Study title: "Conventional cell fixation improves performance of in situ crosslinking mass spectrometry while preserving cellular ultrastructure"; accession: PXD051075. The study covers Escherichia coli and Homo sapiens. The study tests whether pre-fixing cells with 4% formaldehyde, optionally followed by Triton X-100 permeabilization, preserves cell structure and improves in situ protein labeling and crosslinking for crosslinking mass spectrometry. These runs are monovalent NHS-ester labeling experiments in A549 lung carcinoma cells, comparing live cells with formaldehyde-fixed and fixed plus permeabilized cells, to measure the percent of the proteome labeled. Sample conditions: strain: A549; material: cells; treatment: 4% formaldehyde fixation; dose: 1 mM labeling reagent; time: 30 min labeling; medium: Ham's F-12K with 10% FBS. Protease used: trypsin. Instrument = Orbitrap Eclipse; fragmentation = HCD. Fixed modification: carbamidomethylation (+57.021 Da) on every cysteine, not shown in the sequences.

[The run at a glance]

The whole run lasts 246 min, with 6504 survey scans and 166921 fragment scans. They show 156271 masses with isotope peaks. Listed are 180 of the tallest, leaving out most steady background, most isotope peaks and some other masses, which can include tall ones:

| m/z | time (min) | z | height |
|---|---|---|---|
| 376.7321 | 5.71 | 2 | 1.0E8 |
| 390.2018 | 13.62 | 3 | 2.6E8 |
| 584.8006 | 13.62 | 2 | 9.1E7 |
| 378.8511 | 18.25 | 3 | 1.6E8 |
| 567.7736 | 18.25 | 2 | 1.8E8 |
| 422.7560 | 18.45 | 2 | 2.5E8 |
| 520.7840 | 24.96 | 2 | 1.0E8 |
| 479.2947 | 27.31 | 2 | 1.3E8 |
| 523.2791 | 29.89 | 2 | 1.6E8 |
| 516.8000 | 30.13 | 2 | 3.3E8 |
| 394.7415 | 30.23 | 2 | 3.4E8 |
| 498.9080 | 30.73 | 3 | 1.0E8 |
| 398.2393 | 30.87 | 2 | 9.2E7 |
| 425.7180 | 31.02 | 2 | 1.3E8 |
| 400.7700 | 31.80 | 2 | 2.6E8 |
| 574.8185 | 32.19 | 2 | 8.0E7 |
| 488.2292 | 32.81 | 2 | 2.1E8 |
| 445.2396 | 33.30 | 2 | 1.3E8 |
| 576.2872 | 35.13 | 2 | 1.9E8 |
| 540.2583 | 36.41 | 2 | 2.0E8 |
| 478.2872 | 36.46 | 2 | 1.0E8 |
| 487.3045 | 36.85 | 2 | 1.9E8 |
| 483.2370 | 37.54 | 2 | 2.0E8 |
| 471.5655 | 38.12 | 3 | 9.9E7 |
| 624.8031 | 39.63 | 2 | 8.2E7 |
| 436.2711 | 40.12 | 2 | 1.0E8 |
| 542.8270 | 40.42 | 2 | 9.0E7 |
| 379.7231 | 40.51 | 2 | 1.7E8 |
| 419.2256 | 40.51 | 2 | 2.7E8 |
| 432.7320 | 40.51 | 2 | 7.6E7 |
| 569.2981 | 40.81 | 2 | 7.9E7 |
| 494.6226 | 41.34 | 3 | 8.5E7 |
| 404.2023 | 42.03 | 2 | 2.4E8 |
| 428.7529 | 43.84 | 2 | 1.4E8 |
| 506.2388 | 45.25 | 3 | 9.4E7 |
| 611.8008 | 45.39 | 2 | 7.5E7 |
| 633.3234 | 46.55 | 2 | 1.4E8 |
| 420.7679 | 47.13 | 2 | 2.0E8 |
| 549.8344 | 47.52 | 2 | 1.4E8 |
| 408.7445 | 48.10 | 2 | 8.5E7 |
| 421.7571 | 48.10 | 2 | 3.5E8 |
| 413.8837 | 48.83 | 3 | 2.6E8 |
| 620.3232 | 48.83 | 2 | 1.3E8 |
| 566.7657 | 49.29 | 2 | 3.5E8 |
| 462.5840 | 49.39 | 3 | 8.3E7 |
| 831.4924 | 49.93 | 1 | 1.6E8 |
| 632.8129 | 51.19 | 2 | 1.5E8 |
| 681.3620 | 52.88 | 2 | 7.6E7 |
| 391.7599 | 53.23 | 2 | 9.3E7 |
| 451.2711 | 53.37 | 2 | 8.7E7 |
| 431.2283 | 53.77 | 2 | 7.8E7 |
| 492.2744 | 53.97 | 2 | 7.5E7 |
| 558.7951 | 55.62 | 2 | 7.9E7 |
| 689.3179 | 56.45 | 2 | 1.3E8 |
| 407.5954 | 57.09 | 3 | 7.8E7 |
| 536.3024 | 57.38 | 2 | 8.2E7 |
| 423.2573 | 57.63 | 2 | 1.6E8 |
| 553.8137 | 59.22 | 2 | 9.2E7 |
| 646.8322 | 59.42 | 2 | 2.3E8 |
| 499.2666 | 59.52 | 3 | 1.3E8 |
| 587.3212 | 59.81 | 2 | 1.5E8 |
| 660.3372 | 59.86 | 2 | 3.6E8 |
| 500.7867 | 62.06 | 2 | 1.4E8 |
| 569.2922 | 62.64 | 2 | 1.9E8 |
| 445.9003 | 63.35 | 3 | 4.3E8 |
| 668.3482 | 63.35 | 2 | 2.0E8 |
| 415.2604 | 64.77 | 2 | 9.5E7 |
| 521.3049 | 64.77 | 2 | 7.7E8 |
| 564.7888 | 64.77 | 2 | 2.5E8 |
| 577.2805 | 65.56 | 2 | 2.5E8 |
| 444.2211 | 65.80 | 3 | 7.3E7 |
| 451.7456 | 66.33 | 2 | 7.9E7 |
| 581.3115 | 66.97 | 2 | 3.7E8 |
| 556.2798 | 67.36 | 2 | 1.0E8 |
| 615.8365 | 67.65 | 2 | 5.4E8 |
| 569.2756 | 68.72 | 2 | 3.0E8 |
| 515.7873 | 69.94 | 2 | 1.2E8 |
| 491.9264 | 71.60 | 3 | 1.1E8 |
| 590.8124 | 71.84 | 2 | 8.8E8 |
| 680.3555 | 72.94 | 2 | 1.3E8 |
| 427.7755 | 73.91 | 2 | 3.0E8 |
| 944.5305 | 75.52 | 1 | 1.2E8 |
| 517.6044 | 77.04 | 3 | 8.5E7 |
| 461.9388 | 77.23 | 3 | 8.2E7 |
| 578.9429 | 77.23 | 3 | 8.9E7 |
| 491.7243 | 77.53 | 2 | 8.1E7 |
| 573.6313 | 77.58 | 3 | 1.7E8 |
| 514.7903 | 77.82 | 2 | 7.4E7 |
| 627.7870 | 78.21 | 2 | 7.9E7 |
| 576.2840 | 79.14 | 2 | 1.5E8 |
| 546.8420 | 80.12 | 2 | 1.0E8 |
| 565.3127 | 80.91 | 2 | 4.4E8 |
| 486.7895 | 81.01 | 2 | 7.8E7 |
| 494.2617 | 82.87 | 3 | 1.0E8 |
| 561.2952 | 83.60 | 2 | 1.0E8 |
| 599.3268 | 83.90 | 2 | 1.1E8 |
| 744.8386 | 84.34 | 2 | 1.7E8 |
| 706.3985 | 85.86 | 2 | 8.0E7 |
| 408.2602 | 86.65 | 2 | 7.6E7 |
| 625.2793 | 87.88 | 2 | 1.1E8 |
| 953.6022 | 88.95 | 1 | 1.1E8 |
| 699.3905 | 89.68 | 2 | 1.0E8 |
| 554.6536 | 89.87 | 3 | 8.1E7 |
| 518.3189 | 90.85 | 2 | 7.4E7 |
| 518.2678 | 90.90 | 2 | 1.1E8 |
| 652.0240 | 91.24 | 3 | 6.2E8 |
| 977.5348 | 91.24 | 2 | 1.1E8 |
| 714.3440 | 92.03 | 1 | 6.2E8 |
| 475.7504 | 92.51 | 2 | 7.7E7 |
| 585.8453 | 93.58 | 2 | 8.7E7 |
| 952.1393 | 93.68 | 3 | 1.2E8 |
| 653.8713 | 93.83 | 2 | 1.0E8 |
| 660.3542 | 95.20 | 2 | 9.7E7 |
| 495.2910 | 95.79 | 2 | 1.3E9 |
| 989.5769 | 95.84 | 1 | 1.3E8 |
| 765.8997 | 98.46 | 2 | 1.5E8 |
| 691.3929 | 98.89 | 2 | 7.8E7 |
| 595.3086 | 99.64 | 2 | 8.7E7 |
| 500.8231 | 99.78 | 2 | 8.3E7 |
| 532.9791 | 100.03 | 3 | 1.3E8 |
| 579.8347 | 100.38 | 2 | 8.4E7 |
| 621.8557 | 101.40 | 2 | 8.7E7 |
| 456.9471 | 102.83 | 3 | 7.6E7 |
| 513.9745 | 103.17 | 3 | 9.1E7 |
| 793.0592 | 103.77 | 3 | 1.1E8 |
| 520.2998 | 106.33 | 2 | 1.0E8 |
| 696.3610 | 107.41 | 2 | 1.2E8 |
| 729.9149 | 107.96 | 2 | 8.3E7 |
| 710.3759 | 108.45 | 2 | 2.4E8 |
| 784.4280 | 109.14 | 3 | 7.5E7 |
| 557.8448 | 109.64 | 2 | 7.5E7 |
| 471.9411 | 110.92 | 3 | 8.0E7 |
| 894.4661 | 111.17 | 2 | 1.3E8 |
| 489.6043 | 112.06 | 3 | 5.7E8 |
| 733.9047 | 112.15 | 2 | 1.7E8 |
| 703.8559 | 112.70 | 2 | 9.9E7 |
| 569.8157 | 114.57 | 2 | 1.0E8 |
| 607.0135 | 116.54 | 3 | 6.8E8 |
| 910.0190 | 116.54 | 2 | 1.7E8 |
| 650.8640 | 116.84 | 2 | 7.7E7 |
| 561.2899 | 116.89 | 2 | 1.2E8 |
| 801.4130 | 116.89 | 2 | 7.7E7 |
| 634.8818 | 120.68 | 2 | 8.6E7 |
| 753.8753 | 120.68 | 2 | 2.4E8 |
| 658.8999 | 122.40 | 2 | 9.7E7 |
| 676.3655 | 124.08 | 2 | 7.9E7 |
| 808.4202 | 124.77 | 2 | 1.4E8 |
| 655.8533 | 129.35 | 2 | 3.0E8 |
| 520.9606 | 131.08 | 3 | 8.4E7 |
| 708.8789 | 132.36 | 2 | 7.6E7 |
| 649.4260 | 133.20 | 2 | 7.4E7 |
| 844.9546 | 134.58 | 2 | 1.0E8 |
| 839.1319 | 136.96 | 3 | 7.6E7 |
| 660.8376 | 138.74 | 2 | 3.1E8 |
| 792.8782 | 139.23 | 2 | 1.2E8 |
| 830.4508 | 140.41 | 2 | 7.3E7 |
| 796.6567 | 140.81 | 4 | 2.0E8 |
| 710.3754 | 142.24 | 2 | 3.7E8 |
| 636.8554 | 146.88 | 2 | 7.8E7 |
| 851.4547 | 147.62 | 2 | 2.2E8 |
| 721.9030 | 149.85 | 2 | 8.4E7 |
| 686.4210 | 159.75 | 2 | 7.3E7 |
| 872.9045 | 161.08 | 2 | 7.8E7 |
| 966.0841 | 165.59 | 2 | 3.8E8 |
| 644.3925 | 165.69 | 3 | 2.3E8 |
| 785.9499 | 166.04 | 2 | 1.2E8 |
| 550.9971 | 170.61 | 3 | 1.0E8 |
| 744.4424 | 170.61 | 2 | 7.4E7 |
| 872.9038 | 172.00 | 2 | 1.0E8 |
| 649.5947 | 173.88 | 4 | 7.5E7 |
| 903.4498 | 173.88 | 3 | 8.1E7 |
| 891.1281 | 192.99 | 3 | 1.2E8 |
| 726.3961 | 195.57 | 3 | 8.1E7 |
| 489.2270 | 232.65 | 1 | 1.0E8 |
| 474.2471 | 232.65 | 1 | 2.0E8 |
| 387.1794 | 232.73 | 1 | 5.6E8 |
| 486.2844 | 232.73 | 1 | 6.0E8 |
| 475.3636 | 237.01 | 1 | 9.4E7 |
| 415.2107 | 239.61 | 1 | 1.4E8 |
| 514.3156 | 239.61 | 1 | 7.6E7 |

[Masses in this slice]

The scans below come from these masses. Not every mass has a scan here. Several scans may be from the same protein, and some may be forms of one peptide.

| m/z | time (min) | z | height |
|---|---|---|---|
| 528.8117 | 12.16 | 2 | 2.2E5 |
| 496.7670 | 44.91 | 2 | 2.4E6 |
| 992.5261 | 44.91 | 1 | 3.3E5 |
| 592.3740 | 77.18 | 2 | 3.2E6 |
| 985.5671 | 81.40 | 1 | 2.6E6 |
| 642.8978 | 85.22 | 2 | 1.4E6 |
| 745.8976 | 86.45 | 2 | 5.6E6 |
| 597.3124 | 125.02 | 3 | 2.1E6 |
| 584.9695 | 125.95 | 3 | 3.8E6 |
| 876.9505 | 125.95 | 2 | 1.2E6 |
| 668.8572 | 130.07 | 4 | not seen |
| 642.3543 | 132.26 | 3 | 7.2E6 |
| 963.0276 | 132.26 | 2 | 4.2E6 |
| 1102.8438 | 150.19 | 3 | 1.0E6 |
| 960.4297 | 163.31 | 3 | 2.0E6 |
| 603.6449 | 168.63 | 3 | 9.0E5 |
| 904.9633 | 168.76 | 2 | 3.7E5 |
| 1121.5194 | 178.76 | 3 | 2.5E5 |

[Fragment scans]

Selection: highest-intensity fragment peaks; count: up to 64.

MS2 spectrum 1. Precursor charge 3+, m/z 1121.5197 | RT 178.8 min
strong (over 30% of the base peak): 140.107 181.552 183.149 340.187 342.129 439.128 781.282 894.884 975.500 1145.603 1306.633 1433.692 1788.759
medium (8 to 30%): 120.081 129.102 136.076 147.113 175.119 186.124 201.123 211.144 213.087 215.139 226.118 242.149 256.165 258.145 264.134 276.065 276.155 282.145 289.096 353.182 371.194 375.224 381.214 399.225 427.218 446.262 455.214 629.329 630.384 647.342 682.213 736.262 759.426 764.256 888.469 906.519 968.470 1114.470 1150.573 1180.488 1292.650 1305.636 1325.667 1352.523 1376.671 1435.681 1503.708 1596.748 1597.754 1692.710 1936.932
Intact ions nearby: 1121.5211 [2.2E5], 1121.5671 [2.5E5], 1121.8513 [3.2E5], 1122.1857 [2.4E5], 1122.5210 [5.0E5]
Call: CDYENVPTTVFTPLEYGACGLSEEK(prop)AVEK
Chance of being right: 90%
Could also be: none found
Source protein: Thioredoxin reductase 1, cytoplasmic (TXNRD1, Q16881)
Peaks accounted for:
y1 147.113
y2 276.155
y3 375.224
y4 446.262
y5 630.384
y6 759.426
y7 888.469
y8 975.500
y10 1145.603
y11 1305.636
y12 1376.671
y13 1433.692
y14 1596.748
y17²⁺ 968.470
b2 276.065
b3 439.128
b5 682.213
b6 781.282
y1-H2O 129.102
y2-H2O 258.145
b6-NH3 764.256
internal-GAC 289.096
internal-PLE 340.187
internal-VPTT 399.225
internal-PTTVFT 647.342
immonium F 120.081
immonium Y 136.076
y11 M+1 1306.633
y14 M+1 1597.754

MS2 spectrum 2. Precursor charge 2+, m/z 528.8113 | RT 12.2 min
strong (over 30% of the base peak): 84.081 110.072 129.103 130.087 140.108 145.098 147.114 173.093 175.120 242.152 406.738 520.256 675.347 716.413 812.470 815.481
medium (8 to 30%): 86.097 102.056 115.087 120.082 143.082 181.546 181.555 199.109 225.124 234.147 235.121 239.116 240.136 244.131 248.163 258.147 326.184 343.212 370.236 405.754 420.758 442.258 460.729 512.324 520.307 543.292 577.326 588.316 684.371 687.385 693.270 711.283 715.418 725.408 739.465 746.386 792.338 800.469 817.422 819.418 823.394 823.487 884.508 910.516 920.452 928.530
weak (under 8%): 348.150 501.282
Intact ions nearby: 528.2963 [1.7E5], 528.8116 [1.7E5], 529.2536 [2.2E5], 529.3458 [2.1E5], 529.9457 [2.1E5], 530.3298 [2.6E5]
Call: GK(prop)VGRPTASK
Chance of being right: 35%
Could also be: none found
Source protein: Nuclear ubiquitous casein and cyclin-dependent kinase substrate 1 (NUCKS1, Q9H1E3), if the peptide is right
Peaks accounted for:
y1 147.114
y2 234.147
y7 716.413
y8 815.481
b2 242.152
b8 823.487
b9 910.516
y1-H2O 129.103
y1-NH3 130.087
b2-NH3 225.124
parent-NH3²⁺ 520.307
immonium K-NH3 84.081

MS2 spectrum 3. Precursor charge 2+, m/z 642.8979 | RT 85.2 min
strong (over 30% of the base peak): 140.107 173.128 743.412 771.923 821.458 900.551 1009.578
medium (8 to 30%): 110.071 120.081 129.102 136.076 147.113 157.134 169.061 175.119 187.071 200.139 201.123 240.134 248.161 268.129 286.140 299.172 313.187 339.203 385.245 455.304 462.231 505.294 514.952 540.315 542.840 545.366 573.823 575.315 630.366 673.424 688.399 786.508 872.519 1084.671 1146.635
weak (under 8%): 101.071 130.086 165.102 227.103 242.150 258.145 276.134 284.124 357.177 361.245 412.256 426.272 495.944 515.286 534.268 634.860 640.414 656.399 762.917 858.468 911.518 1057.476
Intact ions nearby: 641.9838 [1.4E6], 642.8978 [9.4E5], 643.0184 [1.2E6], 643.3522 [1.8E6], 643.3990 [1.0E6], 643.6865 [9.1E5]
Call: SIK(prop)NIQK(prop)ITK
Chance of being right: 90%
Could also be: none found
Source protein: ATP synthase F(1) complex subunit gamma, mitochondrial (ATP5F1C, P36542)
Peaks accounted for:
y1 147.113
y2 248.161
y3 361.245
y4 545.366
y5 673.424
y6 786.508
y7 900.551
y8 1084.671
y8²⁺ 542.840
b2 201.123
b3 385.245
y1-H2O 129.102
y1-NH3 130.086
y5-NH3 656.399
a2 173.128
internal-IK(prop)N 412.256
internal-IQK(prop) 426.272
internal-K(prop)NIQ 540.315
immonium Q 101.071

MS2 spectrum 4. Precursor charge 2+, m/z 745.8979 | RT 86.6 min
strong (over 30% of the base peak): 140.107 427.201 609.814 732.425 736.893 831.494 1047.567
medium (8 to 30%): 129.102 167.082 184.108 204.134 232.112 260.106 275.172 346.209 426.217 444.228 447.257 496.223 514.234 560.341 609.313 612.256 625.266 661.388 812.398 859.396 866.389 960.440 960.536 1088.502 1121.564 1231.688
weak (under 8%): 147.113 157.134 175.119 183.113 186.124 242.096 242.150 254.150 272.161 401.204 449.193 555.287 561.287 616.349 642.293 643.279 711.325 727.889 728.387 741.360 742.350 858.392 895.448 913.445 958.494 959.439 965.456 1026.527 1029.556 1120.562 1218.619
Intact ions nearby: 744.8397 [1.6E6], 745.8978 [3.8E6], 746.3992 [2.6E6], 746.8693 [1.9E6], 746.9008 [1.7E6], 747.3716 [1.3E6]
Call: QMK(prop)SEVATLTAAGK
Chance of being right: 90%
Could also be: none found
Source protein: ATP synthase F(1) complex subunit gamma, mitochondrial (ATP5F1C, P36542)
Peaks accounted for:
y1 147.113
y2 204.134
y3 275.172
y4 346.209
y5 447.257
y6 560.341
y7 661.388
y8 732.425
y9 831.494
y10 960.536
y11 1047.567
y12 1231.688
y12²⁺ 616.349
b2 260.106
b3 444.228
y1-H2O 129.102
y2-H2O 186.124
y11-H2O 1029.556
b2-H2O 242.096
b3-H2O 426.217
b3-NH3 427.201
b4-NH3 514.234
b5-H2O 642.293
b5-NH3 643.279
b6-H2O 741.360
b6-NH3 742.350
b7-H2O 812.398
b8-H2O 913.445
b9-H2O 1026.527
a2 232.112
parent-H2O²⁺ 736.893
internal-K(prop)S-H2O 254.150
internal-K(prop)S 272.161
internal-K(prop)SE 401.204

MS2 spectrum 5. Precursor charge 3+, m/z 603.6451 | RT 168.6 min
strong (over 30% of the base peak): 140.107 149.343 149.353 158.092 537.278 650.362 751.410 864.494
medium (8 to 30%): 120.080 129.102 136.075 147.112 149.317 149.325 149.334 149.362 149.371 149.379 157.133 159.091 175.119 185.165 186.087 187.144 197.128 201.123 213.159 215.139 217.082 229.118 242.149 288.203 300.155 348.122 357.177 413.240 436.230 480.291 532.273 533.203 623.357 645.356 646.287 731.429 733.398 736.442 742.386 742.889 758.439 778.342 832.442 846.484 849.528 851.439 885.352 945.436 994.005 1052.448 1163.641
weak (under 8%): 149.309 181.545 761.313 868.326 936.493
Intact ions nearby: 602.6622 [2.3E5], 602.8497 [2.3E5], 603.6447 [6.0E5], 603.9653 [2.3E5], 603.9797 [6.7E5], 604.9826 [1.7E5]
Call: NASEMIDK(prop)LTLTFNR
Chance of being right: 90%
Could also be: none found
Source protein: ATP synthase F(1) complex subunit gamma, mitochondrial (ATP5F1C, P36542)
Peaks accounted for:
y1 175.119
y3 436.230
y4 537.278
y5 650.362
y6 751.410
y7 864.494
y9 1163.641
b2 186.087
b5 533.203
b6 646.287
b7 761.313
b8 945.436
y6-H2O 733.398
y7-H2O 846.484
a2 158.092
internal-SEM 348.122
internal-IDK(prop) 413.240
immonium F 120.080

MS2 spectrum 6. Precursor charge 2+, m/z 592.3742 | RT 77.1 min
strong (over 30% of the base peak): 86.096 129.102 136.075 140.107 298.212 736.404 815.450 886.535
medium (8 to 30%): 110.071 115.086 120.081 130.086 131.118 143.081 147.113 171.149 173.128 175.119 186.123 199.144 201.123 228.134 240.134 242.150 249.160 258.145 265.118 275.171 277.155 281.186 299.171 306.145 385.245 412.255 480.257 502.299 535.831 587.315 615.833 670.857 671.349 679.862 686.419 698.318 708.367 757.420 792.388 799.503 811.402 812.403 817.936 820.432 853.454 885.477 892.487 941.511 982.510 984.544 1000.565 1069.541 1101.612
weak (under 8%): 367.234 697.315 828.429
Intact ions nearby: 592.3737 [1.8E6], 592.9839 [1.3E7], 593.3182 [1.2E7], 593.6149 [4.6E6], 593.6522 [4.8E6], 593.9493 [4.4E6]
Call: LK(prop)SIK(prop)NIQK
Chance of being right: 90%
Could also be: none found
Source protein: ATP synthase F(1) complex subunit gamma, mitochondrial (ATP5F1C, P36542)
Peaks accounted for:
y1 147.113
y2 275.171
y4 502.299
y5 686.419
y6 799.503
y7 886.535
y8²⁺ 535.831
b2 298.212
b3 385.245
y1-H2O 129.102
y1-NH3 130.086
y2-NH3 258.145
b2-NH3 281.186
b3-H2O 367.234
internal-IK(prop)N 412.255
immonium L/I 86.096

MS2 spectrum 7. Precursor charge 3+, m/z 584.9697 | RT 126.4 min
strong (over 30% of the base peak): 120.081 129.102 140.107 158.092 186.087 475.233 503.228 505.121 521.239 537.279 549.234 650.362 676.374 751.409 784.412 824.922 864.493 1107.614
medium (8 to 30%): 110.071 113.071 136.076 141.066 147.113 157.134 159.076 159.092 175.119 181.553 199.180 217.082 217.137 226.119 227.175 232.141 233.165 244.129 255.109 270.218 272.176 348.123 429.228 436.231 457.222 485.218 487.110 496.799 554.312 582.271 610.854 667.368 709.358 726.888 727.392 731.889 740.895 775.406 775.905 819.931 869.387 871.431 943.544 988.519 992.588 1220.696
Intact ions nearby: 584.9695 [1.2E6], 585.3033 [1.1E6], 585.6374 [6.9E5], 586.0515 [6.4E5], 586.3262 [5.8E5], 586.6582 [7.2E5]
Relative to scan 5, the neutral mass is about 56.03 Da lighter. The peaks in common include that scan's b2, y1, y3, y4, y5, y6 and y7. Shifted by that mass: that scan's y9 to 1107.614.
Call: NASEMIDKLTLTFNR
Chance of being right: 99%
Could also be: none found
Source protein: ATP synthase F(1) complex subunit gamma, mitochondrial (ATP5F1C, P36542)
Peaks accounted for:
y1 175.119
y3 436.231
y4 537.279
y5 650.362
y6 751.409
y7 864.493
y8 992.588
y8²⁺ 496.799
y9 1107.614
y9²⁺ 554.312
y10 1220.696
y10²⁺ 610.854
y11²⁺ 676.374
y12²⁺ 740.895
y13²⁺ 784.412
y14²⁺ 819.931
b2 186.087
y11-H2O²⁺ 667.368
y12-H2O²⁺ 731.889
y13-H2O²⁺ 775.406
y13-NH3²⁺ 775.905
b3-H2O 255.109
a2 158.092
internal-AS-H2O 141.066
internal-AS 159.076
internal-SE 217.082
internal-DK 244.129
internal-SEM 348.123
immonium F 120.081

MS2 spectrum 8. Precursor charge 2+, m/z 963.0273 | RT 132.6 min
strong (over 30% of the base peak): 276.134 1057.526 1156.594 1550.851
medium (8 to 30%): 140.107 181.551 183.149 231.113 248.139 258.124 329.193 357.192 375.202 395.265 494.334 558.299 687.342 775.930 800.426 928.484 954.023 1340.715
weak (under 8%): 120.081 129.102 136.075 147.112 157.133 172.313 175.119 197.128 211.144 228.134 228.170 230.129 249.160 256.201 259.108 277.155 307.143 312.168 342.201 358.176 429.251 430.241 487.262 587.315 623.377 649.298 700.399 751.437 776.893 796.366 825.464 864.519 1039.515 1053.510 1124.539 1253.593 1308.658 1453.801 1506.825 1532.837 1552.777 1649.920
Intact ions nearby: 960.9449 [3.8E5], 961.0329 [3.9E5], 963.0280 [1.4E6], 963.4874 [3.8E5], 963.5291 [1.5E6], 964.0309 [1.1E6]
Call: QFVPIK(prop)VEQIEAGTPGR
Chance of being right: 90%
Could also be: none found
Source protein: Thioredoxin reductase 1, cytoplasmic (TXNRD1, Q16881)
Peaks accounted for:
y1 175.119
y3 329.193
y4 430.241
y5 487.262
y6 558.299
y7 687.342
y8 800.426
y9 928.484
y10 1057.526
y11 1156.594
y12 1340.715
y13 1453.801
y14 1550.851
y14²⁺ 775.930
y15 1649.920
y15²⁺ 825.464
b2 276.134
b3 375.202
y3-NH3 312.168
y10-H2O 1039.515
y14-H2O 1532.837
b2-H2O 258.124
b2-NH3 259.108
b3-H2O 357.192
b3-NH3 358.176
a2 248.139
parent-H2O²⁺ 954.023
internal-PI-CO 183.149
internal-VP 197.128
internal-PI 211.144
internal-PIK(prop) 395.265
internal-VPIK(prop) 494.334
internal-PIK(prop)VE 623.377
internal-PIK(prop)VEQ 751.437
immonium F 120.081

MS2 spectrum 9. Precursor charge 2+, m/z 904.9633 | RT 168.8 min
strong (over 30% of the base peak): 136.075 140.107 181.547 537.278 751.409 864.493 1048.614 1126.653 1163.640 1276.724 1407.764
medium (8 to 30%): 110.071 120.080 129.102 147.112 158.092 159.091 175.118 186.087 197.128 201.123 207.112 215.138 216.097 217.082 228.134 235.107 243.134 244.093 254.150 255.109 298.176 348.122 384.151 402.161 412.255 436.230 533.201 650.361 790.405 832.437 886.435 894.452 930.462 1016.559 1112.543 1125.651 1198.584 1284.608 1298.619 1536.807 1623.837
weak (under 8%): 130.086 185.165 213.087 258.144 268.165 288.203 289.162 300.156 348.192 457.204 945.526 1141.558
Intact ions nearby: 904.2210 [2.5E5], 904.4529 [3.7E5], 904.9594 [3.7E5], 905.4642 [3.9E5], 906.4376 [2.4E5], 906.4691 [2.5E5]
Same neutral mass as scan 5, in a different charge state and at about the same time. Shared peaks include that scan's b5, y1, y3, y4, y5, y6, y7 and y9.
Call: NASEMIDK(prop)LTLTFNR
Chance of being right: 90%
Could also be: none found
Source protein: ATP synthase F(1) complex subunit gamma, mitochondrial (ATP5F1C, P36542)
Peaks accounted for:
y1 175.118
y2 289.162
y3 436.230
y4 537.278
y5 650.361
y6 751.409
y7 864.493
y8 1048.614
y9 1163.640
y10 1276.724
y11 1407.764
y12 1536.807
y13 1623.837
b2 186.087
b4 402.161
b5 533.201
b3-H2O 255.109
b4-H2O 384.151
b10-H2O 1141.558
a2 158.092
internal-LT-H2O 197.128
internal-LT 215.138
internal-SE 217.082
internal-DK(prop) 300.156
internal-SEM 348.122
immonium F 120.080

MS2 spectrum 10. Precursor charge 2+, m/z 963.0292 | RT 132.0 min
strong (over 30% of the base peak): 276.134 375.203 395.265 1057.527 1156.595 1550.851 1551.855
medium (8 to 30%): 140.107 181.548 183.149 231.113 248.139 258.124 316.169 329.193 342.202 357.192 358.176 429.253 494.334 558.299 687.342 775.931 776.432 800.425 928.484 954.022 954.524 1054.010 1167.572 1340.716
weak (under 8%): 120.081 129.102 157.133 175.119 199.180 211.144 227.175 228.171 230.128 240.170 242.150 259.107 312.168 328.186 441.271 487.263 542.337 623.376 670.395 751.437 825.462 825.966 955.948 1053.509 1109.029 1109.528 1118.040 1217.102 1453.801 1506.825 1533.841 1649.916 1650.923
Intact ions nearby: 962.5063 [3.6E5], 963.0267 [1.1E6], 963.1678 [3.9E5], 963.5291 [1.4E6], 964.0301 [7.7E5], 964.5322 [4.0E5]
The same precursor as scan 8. Shared peaks include scan 8's y10, y11, y12, y13, y14, y14²⁺, y15 and y15²⁺.
Call: QFVPIK(prop)VEQIEAGTPGR
Chance of being right: 90%
Could also be: none found
Source protein: Thioredoxin reductase 1, cytoplasmic (TXNRD1, Q16881)
Peaks accounted for:
y1 175.119
y3 329.193
y5 487.263
y6 558.299
y7 687.342
y8 800.425
y9 928.484
y10 1057.527
y11 1156.595
y12 1340.716
y13 1453.801
y14 1550.851
y14²⁺ 775.931
y15 1649.916
y15²⁺ 825.462
b2 276.134
b3 375.203
y3-NH3 312.168
b2-H2O 258.124
b2-NH3 259.107
b3-H2O 357.192
b3-NH3 358.176
a2 248.139
parent-H2O²⁺ 954.022
internal-PI-CO 183.149
internal-PI 211.144
internal-QI 242.150
internal-PIK(prop) 395.265
internal-VPIK(prop) 494.334
internal-PIK(prop)VE 623.376
internal-PIK(prop)VEQ 751.437
immonium F 120.081
y14²⁺ M+1 776.432
y15²⁺ M+1 825.966
parent-H2O²⁺ M+1 954.524
y14 M+1 1551.855
y15 M+1 1650.923

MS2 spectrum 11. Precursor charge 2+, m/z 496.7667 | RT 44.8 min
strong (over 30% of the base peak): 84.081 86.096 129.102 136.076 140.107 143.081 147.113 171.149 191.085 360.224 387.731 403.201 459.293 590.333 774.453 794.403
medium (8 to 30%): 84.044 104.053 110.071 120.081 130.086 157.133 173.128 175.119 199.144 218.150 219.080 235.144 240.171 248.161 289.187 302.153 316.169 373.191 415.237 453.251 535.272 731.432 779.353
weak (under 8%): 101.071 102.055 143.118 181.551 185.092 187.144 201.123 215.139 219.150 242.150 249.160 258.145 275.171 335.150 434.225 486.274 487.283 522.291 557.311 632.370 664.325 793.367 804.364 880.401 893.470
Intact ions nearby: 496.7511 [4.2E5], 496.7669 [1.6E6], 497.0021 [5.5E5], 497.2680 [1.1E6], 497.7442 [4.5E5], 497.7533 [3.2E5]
Call: SMK(prop)MVAAAK
Chance of being right: 90%
Could also be: none found
Source protein: ATP synthase F(1) complex subunit gamma, mitochondrial (ATP5F1C, P36542)
Peaks accounted for:
y1 147.113
y2 218.150
y3 289.187
y4 360.224
y5 459.293
y6 590.333
y7 774.453
y7²⁺ 387.731
y8²⁺ 453.251
b2 219.080
b3 403.201
y1-H2O 129.102
y1-NH3 130.086
y2-NH3 201.123
a2 191.085
internal-VAA 242.150
internal-MVA 302.153
internal-MVAA 373.191
internal-K(prop)MV 415.237
internal-K(prop)MVA 486.274
immonium K-NH3 84.081
immonium M 104.053

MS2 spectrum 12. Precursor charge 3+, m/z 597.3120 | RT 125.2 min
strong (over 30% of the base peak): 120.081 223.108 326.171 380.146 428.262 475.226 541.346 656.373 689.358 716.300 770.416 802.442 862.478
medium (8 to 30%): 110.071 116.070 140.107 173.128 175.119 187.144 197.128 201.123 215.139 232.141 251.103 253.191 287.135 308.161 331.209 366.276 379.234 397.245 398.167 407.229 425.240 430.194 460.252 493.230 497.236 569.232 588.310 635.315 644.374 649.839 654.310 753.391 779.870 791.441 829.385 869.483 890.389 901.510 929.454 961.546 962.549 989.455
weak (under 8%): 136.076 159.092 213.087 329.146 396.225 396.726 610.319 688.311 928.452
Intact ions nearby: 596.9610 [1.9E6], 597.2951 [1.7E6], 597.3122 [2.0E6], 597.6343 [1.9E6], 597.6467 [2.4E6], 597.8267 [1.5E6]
Call: THSDQFLVAFK(prop)EVGR
Chance of being right: 90%
Could also be: none found
Source protein: ATP synthase F(1) complex subunit gamma, mitochondrial (ATP5F1C, P36542)
Peaks accounted for:
y1 175.119
y2 232.141
y3 331.209
y4 460.252
y5 644.374
y6 791.441
y6²⁺ 396.225
y7 862.478
y8 961.546
b5 569.232
b6 716.300
b7 829.385
b8 928.452
immonium H 110.071
immonium F 120.081
y6²⁺ M+1 396.726
b8 M+1 929.454
y8 M+1 962.549

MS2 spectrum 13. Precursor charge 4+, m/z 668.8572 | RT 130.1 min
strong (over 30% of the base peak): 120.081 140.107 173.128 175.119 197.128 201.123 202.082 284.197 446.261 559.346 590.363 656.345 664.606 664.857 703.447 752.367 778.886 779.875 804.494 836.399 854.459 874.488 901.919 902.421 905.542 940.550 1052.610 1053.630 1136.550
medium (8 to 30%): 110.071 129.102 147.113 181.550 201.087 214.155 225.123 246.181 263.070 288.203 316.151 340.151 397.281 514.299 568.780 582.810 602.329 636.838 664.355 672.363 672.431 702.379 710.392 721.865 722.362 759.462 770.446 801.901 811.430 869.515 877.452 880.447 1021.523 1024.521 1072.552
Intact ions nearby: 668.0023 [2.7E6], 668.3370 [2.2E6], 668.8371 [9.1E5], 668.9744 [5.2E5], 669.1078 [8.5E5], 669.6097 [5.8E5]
Call: QLDSTIGIHPVCAEVFTTLSVTKR
Chance of being right: 90%
Could also be: none found
Source protein: Thioredoxin reductase 1, cytoplasmic (TXNRD1, Q16881)
Peaks accounted for:
y1 175.119
y5 590.363
y6 703.447
y7 804.494
y8 905.542
y9 1052.610
y15²⁺ 854.459
y18³⁺ 672.363
y23⁴⁺ 636.838
b2-NH3 225.123
b3-NH3 340.151
b14-H2O²⁺ 752.367
b15-H2O²⁺ 801.901
a2 214.155
parent-H2O⁴⁺ 664.355
parent-NH3⁴⁺ 664.606
internal-IGI 284.197
immonium H 110.071
immonium F 120.081
parent-NH3⁴⁺ M+1 664.857
Another precursor seems to contribute: SLDM(ox)DSIIAEVK/2 at m/z 668.84, with y1 147.113, b2 201.123, y2 246.181, b3 316.151, y4 446.261, y5 559.346, y6 672.431, y7 759.462, y8 874.488, y9 1021.523, y10 1136.550

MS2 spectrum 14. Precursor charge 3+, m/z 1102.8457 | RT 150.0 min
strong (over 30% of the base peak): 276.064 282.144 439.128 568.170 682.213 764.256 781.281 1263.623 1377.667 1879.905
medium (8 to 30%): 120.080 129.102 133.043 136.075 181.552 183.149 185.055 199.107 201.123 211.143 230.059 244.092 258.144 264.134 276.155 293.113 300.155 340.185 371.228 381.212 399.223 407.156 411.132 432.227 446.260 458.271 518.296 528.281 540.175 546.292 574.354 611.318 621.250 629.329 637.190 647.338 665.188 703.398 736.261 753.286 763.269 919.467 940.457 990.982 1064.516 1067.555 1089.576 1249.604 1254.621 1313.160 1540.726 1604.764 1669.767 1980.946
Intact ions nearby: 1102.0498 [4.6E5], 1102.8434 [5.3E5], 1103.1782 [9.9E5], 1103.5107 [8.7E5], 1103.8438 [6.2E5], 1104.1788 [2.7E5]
Compared with scan 1, this peptide measures about 56.02 Da lighter. Shared peaks include scan 1's b2, b3, b5, b6, y2 and y4. Shifted by that mass: that scan's y5 to 574.354, y6 to 703.398, y8 to 919.467, y10 to 1089.576, y11 to 1249.604.
Call: CDYENVPTTVFTPLEYGACGLSEEKAVEK
Chance of being right: 99%
Could also be: none found
Source protein: Thioredoxin reductase 1, cytoplasmic (TXNRD1, Q16881)
Peaks accounted for:
y2 276.155
y4 446.260
y5 574.354
y6 703.398
y8 919.467
y10 1089.576
y11 1249.604
y13 1377.667
y14 1540.726
y15 1669.767
y17 1879.905
y17²⁺ 940.457
y18 1980.946
y18²⁺ 990.982
y19²⁺ 1064.516
y23²⁺ 1263.623
y24²⁺ 1313.160
b2 276.064
b3 439.128
b4 568.170
b5 682.213
b6 781.281
y1-H2O 129.102
y2-H2O 258.144
y23-H2O²⁺ 1254.621
b5-NH3 665.188
b6-H2O 763.269
b6-NH3 764.256
a1 133.043
a3 411.132
a4 540.175
a6 753.286
internal-PL-CO 183.149
internal-PT 199.107
internal-TV 201.123
internal-PL 211.143
internal-EN 244.092
internal-PTT-H2O 282.144
internal-YE 293.113
internal-PTT 300.155
internal-PLE 340.185
internal-VPTT 399.223
internal-YEN 407.156
internal-PTTVF 546.292
internal-PTTVFT 647.338
immonium F 120.080
immonium Y 136.075

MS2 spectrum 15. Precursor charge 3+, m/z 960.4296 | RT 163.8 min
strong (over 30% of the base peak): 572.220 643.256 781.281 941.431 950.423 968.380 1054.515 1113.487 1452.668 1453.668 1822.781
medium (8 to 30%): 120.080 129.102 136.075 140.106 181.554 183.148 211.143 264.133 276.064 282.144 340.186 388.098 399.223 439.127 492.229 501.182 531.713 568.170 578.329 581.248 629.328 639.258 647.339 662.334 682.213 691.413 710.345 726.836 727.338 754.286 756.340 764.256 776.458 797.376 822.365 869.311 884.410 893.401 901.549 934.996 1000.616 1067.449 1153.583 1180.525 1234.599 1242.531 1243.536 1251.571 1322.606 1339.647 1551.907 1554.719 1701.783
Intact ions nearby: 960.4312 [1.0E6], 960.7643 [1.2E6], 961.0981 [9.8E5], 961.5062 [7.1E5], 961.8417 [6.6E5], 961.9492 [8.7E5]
Compared with scan 14, this peptide measures about 427.25 Da lighter. Shared peaks include that scan's b2, b3, b4, b5 and b6. Moved by the same mass: scan 14's y8 to 492.229 (y4 here), y10 to 662.334 (y6 here), y11 to 822.365 (y7 here), y13 to 950.423 (y9 here), y14 to 1113.487 (y10 here).
Call: CDYENVPTTVFTPLEYGACGLSEEK
Chance of being right: 99%
Could also be: none found
Source protein: Thioredoxin reductase 1, cytoplasmic (TXNRD1, Q16881)
Peaks accounted for:
y4 492.229
y6 662.334
y7 822.365
y8 893.401
y9 950.423
y10 1113.487
y11 1242.531
y13 1452.668
y13²⁺ 726.836
b2 276.064
b3 439.127
b4 568.170
b5 682.213
b6 781.281
y1-H2O 129.102
b6-NH3 764.256
internal-PLE 340.186
internal-VPTT 399.223
internal-PTTVFT 647.339
immonium F 120.080
immonium Y 136.075
y13²⁺ M+1 727.338
y11 M+1 1243.536
y13 M+1 1453.668

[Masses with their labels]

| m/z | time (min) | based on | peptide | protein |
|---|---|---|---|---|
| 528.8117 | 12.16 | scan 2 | GK(prop)VGRPTASK (only a guess) | NUCKS1, if the peptide is right |
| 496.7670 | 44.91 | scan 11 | SMK(prop)MVAAAK | ATP5F1C |
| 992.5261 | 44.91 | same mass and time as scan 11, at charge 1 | SMK(prop)MVAAAK | ATP5F1C |
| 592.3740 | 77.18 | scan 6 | LK(prop)SIK(prop)NIQK | ATP5F1C |
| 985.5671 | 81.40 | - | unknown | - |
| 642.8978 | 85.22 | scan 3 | SIK(prop)NIQK(prop)ITK | ATP5F1C |
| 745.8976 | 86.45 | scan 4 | QMK(prop)SEVATLTAAGK | ATP5F1C |
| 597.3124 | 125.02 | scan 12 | THSDQFLVAFK(prop)EVGR | ATP5F1C |
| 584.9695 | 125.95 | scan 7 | NASEMIDKLTLTFNR | ATP5F1C |
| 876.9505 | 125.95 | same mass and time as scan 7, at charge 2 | NASEMIDKLTLTFNR | ATP5F1C |
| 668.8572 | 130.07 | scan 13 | QLDSTIGIHPVCAEVFTTLSVTKR | TXNRD1 |
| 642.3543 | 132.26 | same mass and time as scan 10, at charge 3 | QFVPIK(prop)VEQIEAGTPGR | TXNRD1 |
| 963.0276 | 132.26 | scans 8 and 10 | QFVPIK(prop)VEQIEAGTPGR | TXNRD1 |
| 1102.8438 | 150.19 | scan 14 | CDYENVPTTVFTPLEYGACGLSEEKAVEK | TXNRD1 |
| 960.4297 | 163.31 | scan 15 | CDYENVPTTVFTPLEYGACGLSEEK | TXNRD1 |
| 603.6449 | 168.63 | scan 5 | NASEMIDK(prop)LTLTFNR | ATP5F1C |
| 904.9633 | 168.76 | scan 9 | NASEMIDK(prop)LTLTFNR | ATP5F1C |
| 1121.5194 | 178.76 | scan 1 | CDYENVPTTVFTPLEYGACGLSEEK(prop)AVEK | TXNRD1 |

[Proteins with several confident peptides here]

- Scans 1, 8, 10, 13, 14 and 15: 4 peptides of Thioredoxin reductase 1, cytoplasmic (TXNRD1, Q16881). These scans cover residues 400-416, 515-543 and 614-637 of its 649 residues.
- Scans 3, 4, 5, 6, 7, 9, 11 and 12: 6 peptides of ATP synthase F(1) complex subunit gamma, mitochondrial (ATP5F1C, P36542). These scans cover residues 35-55, 113-126, 144-158 and 263-277 of its 298 residues.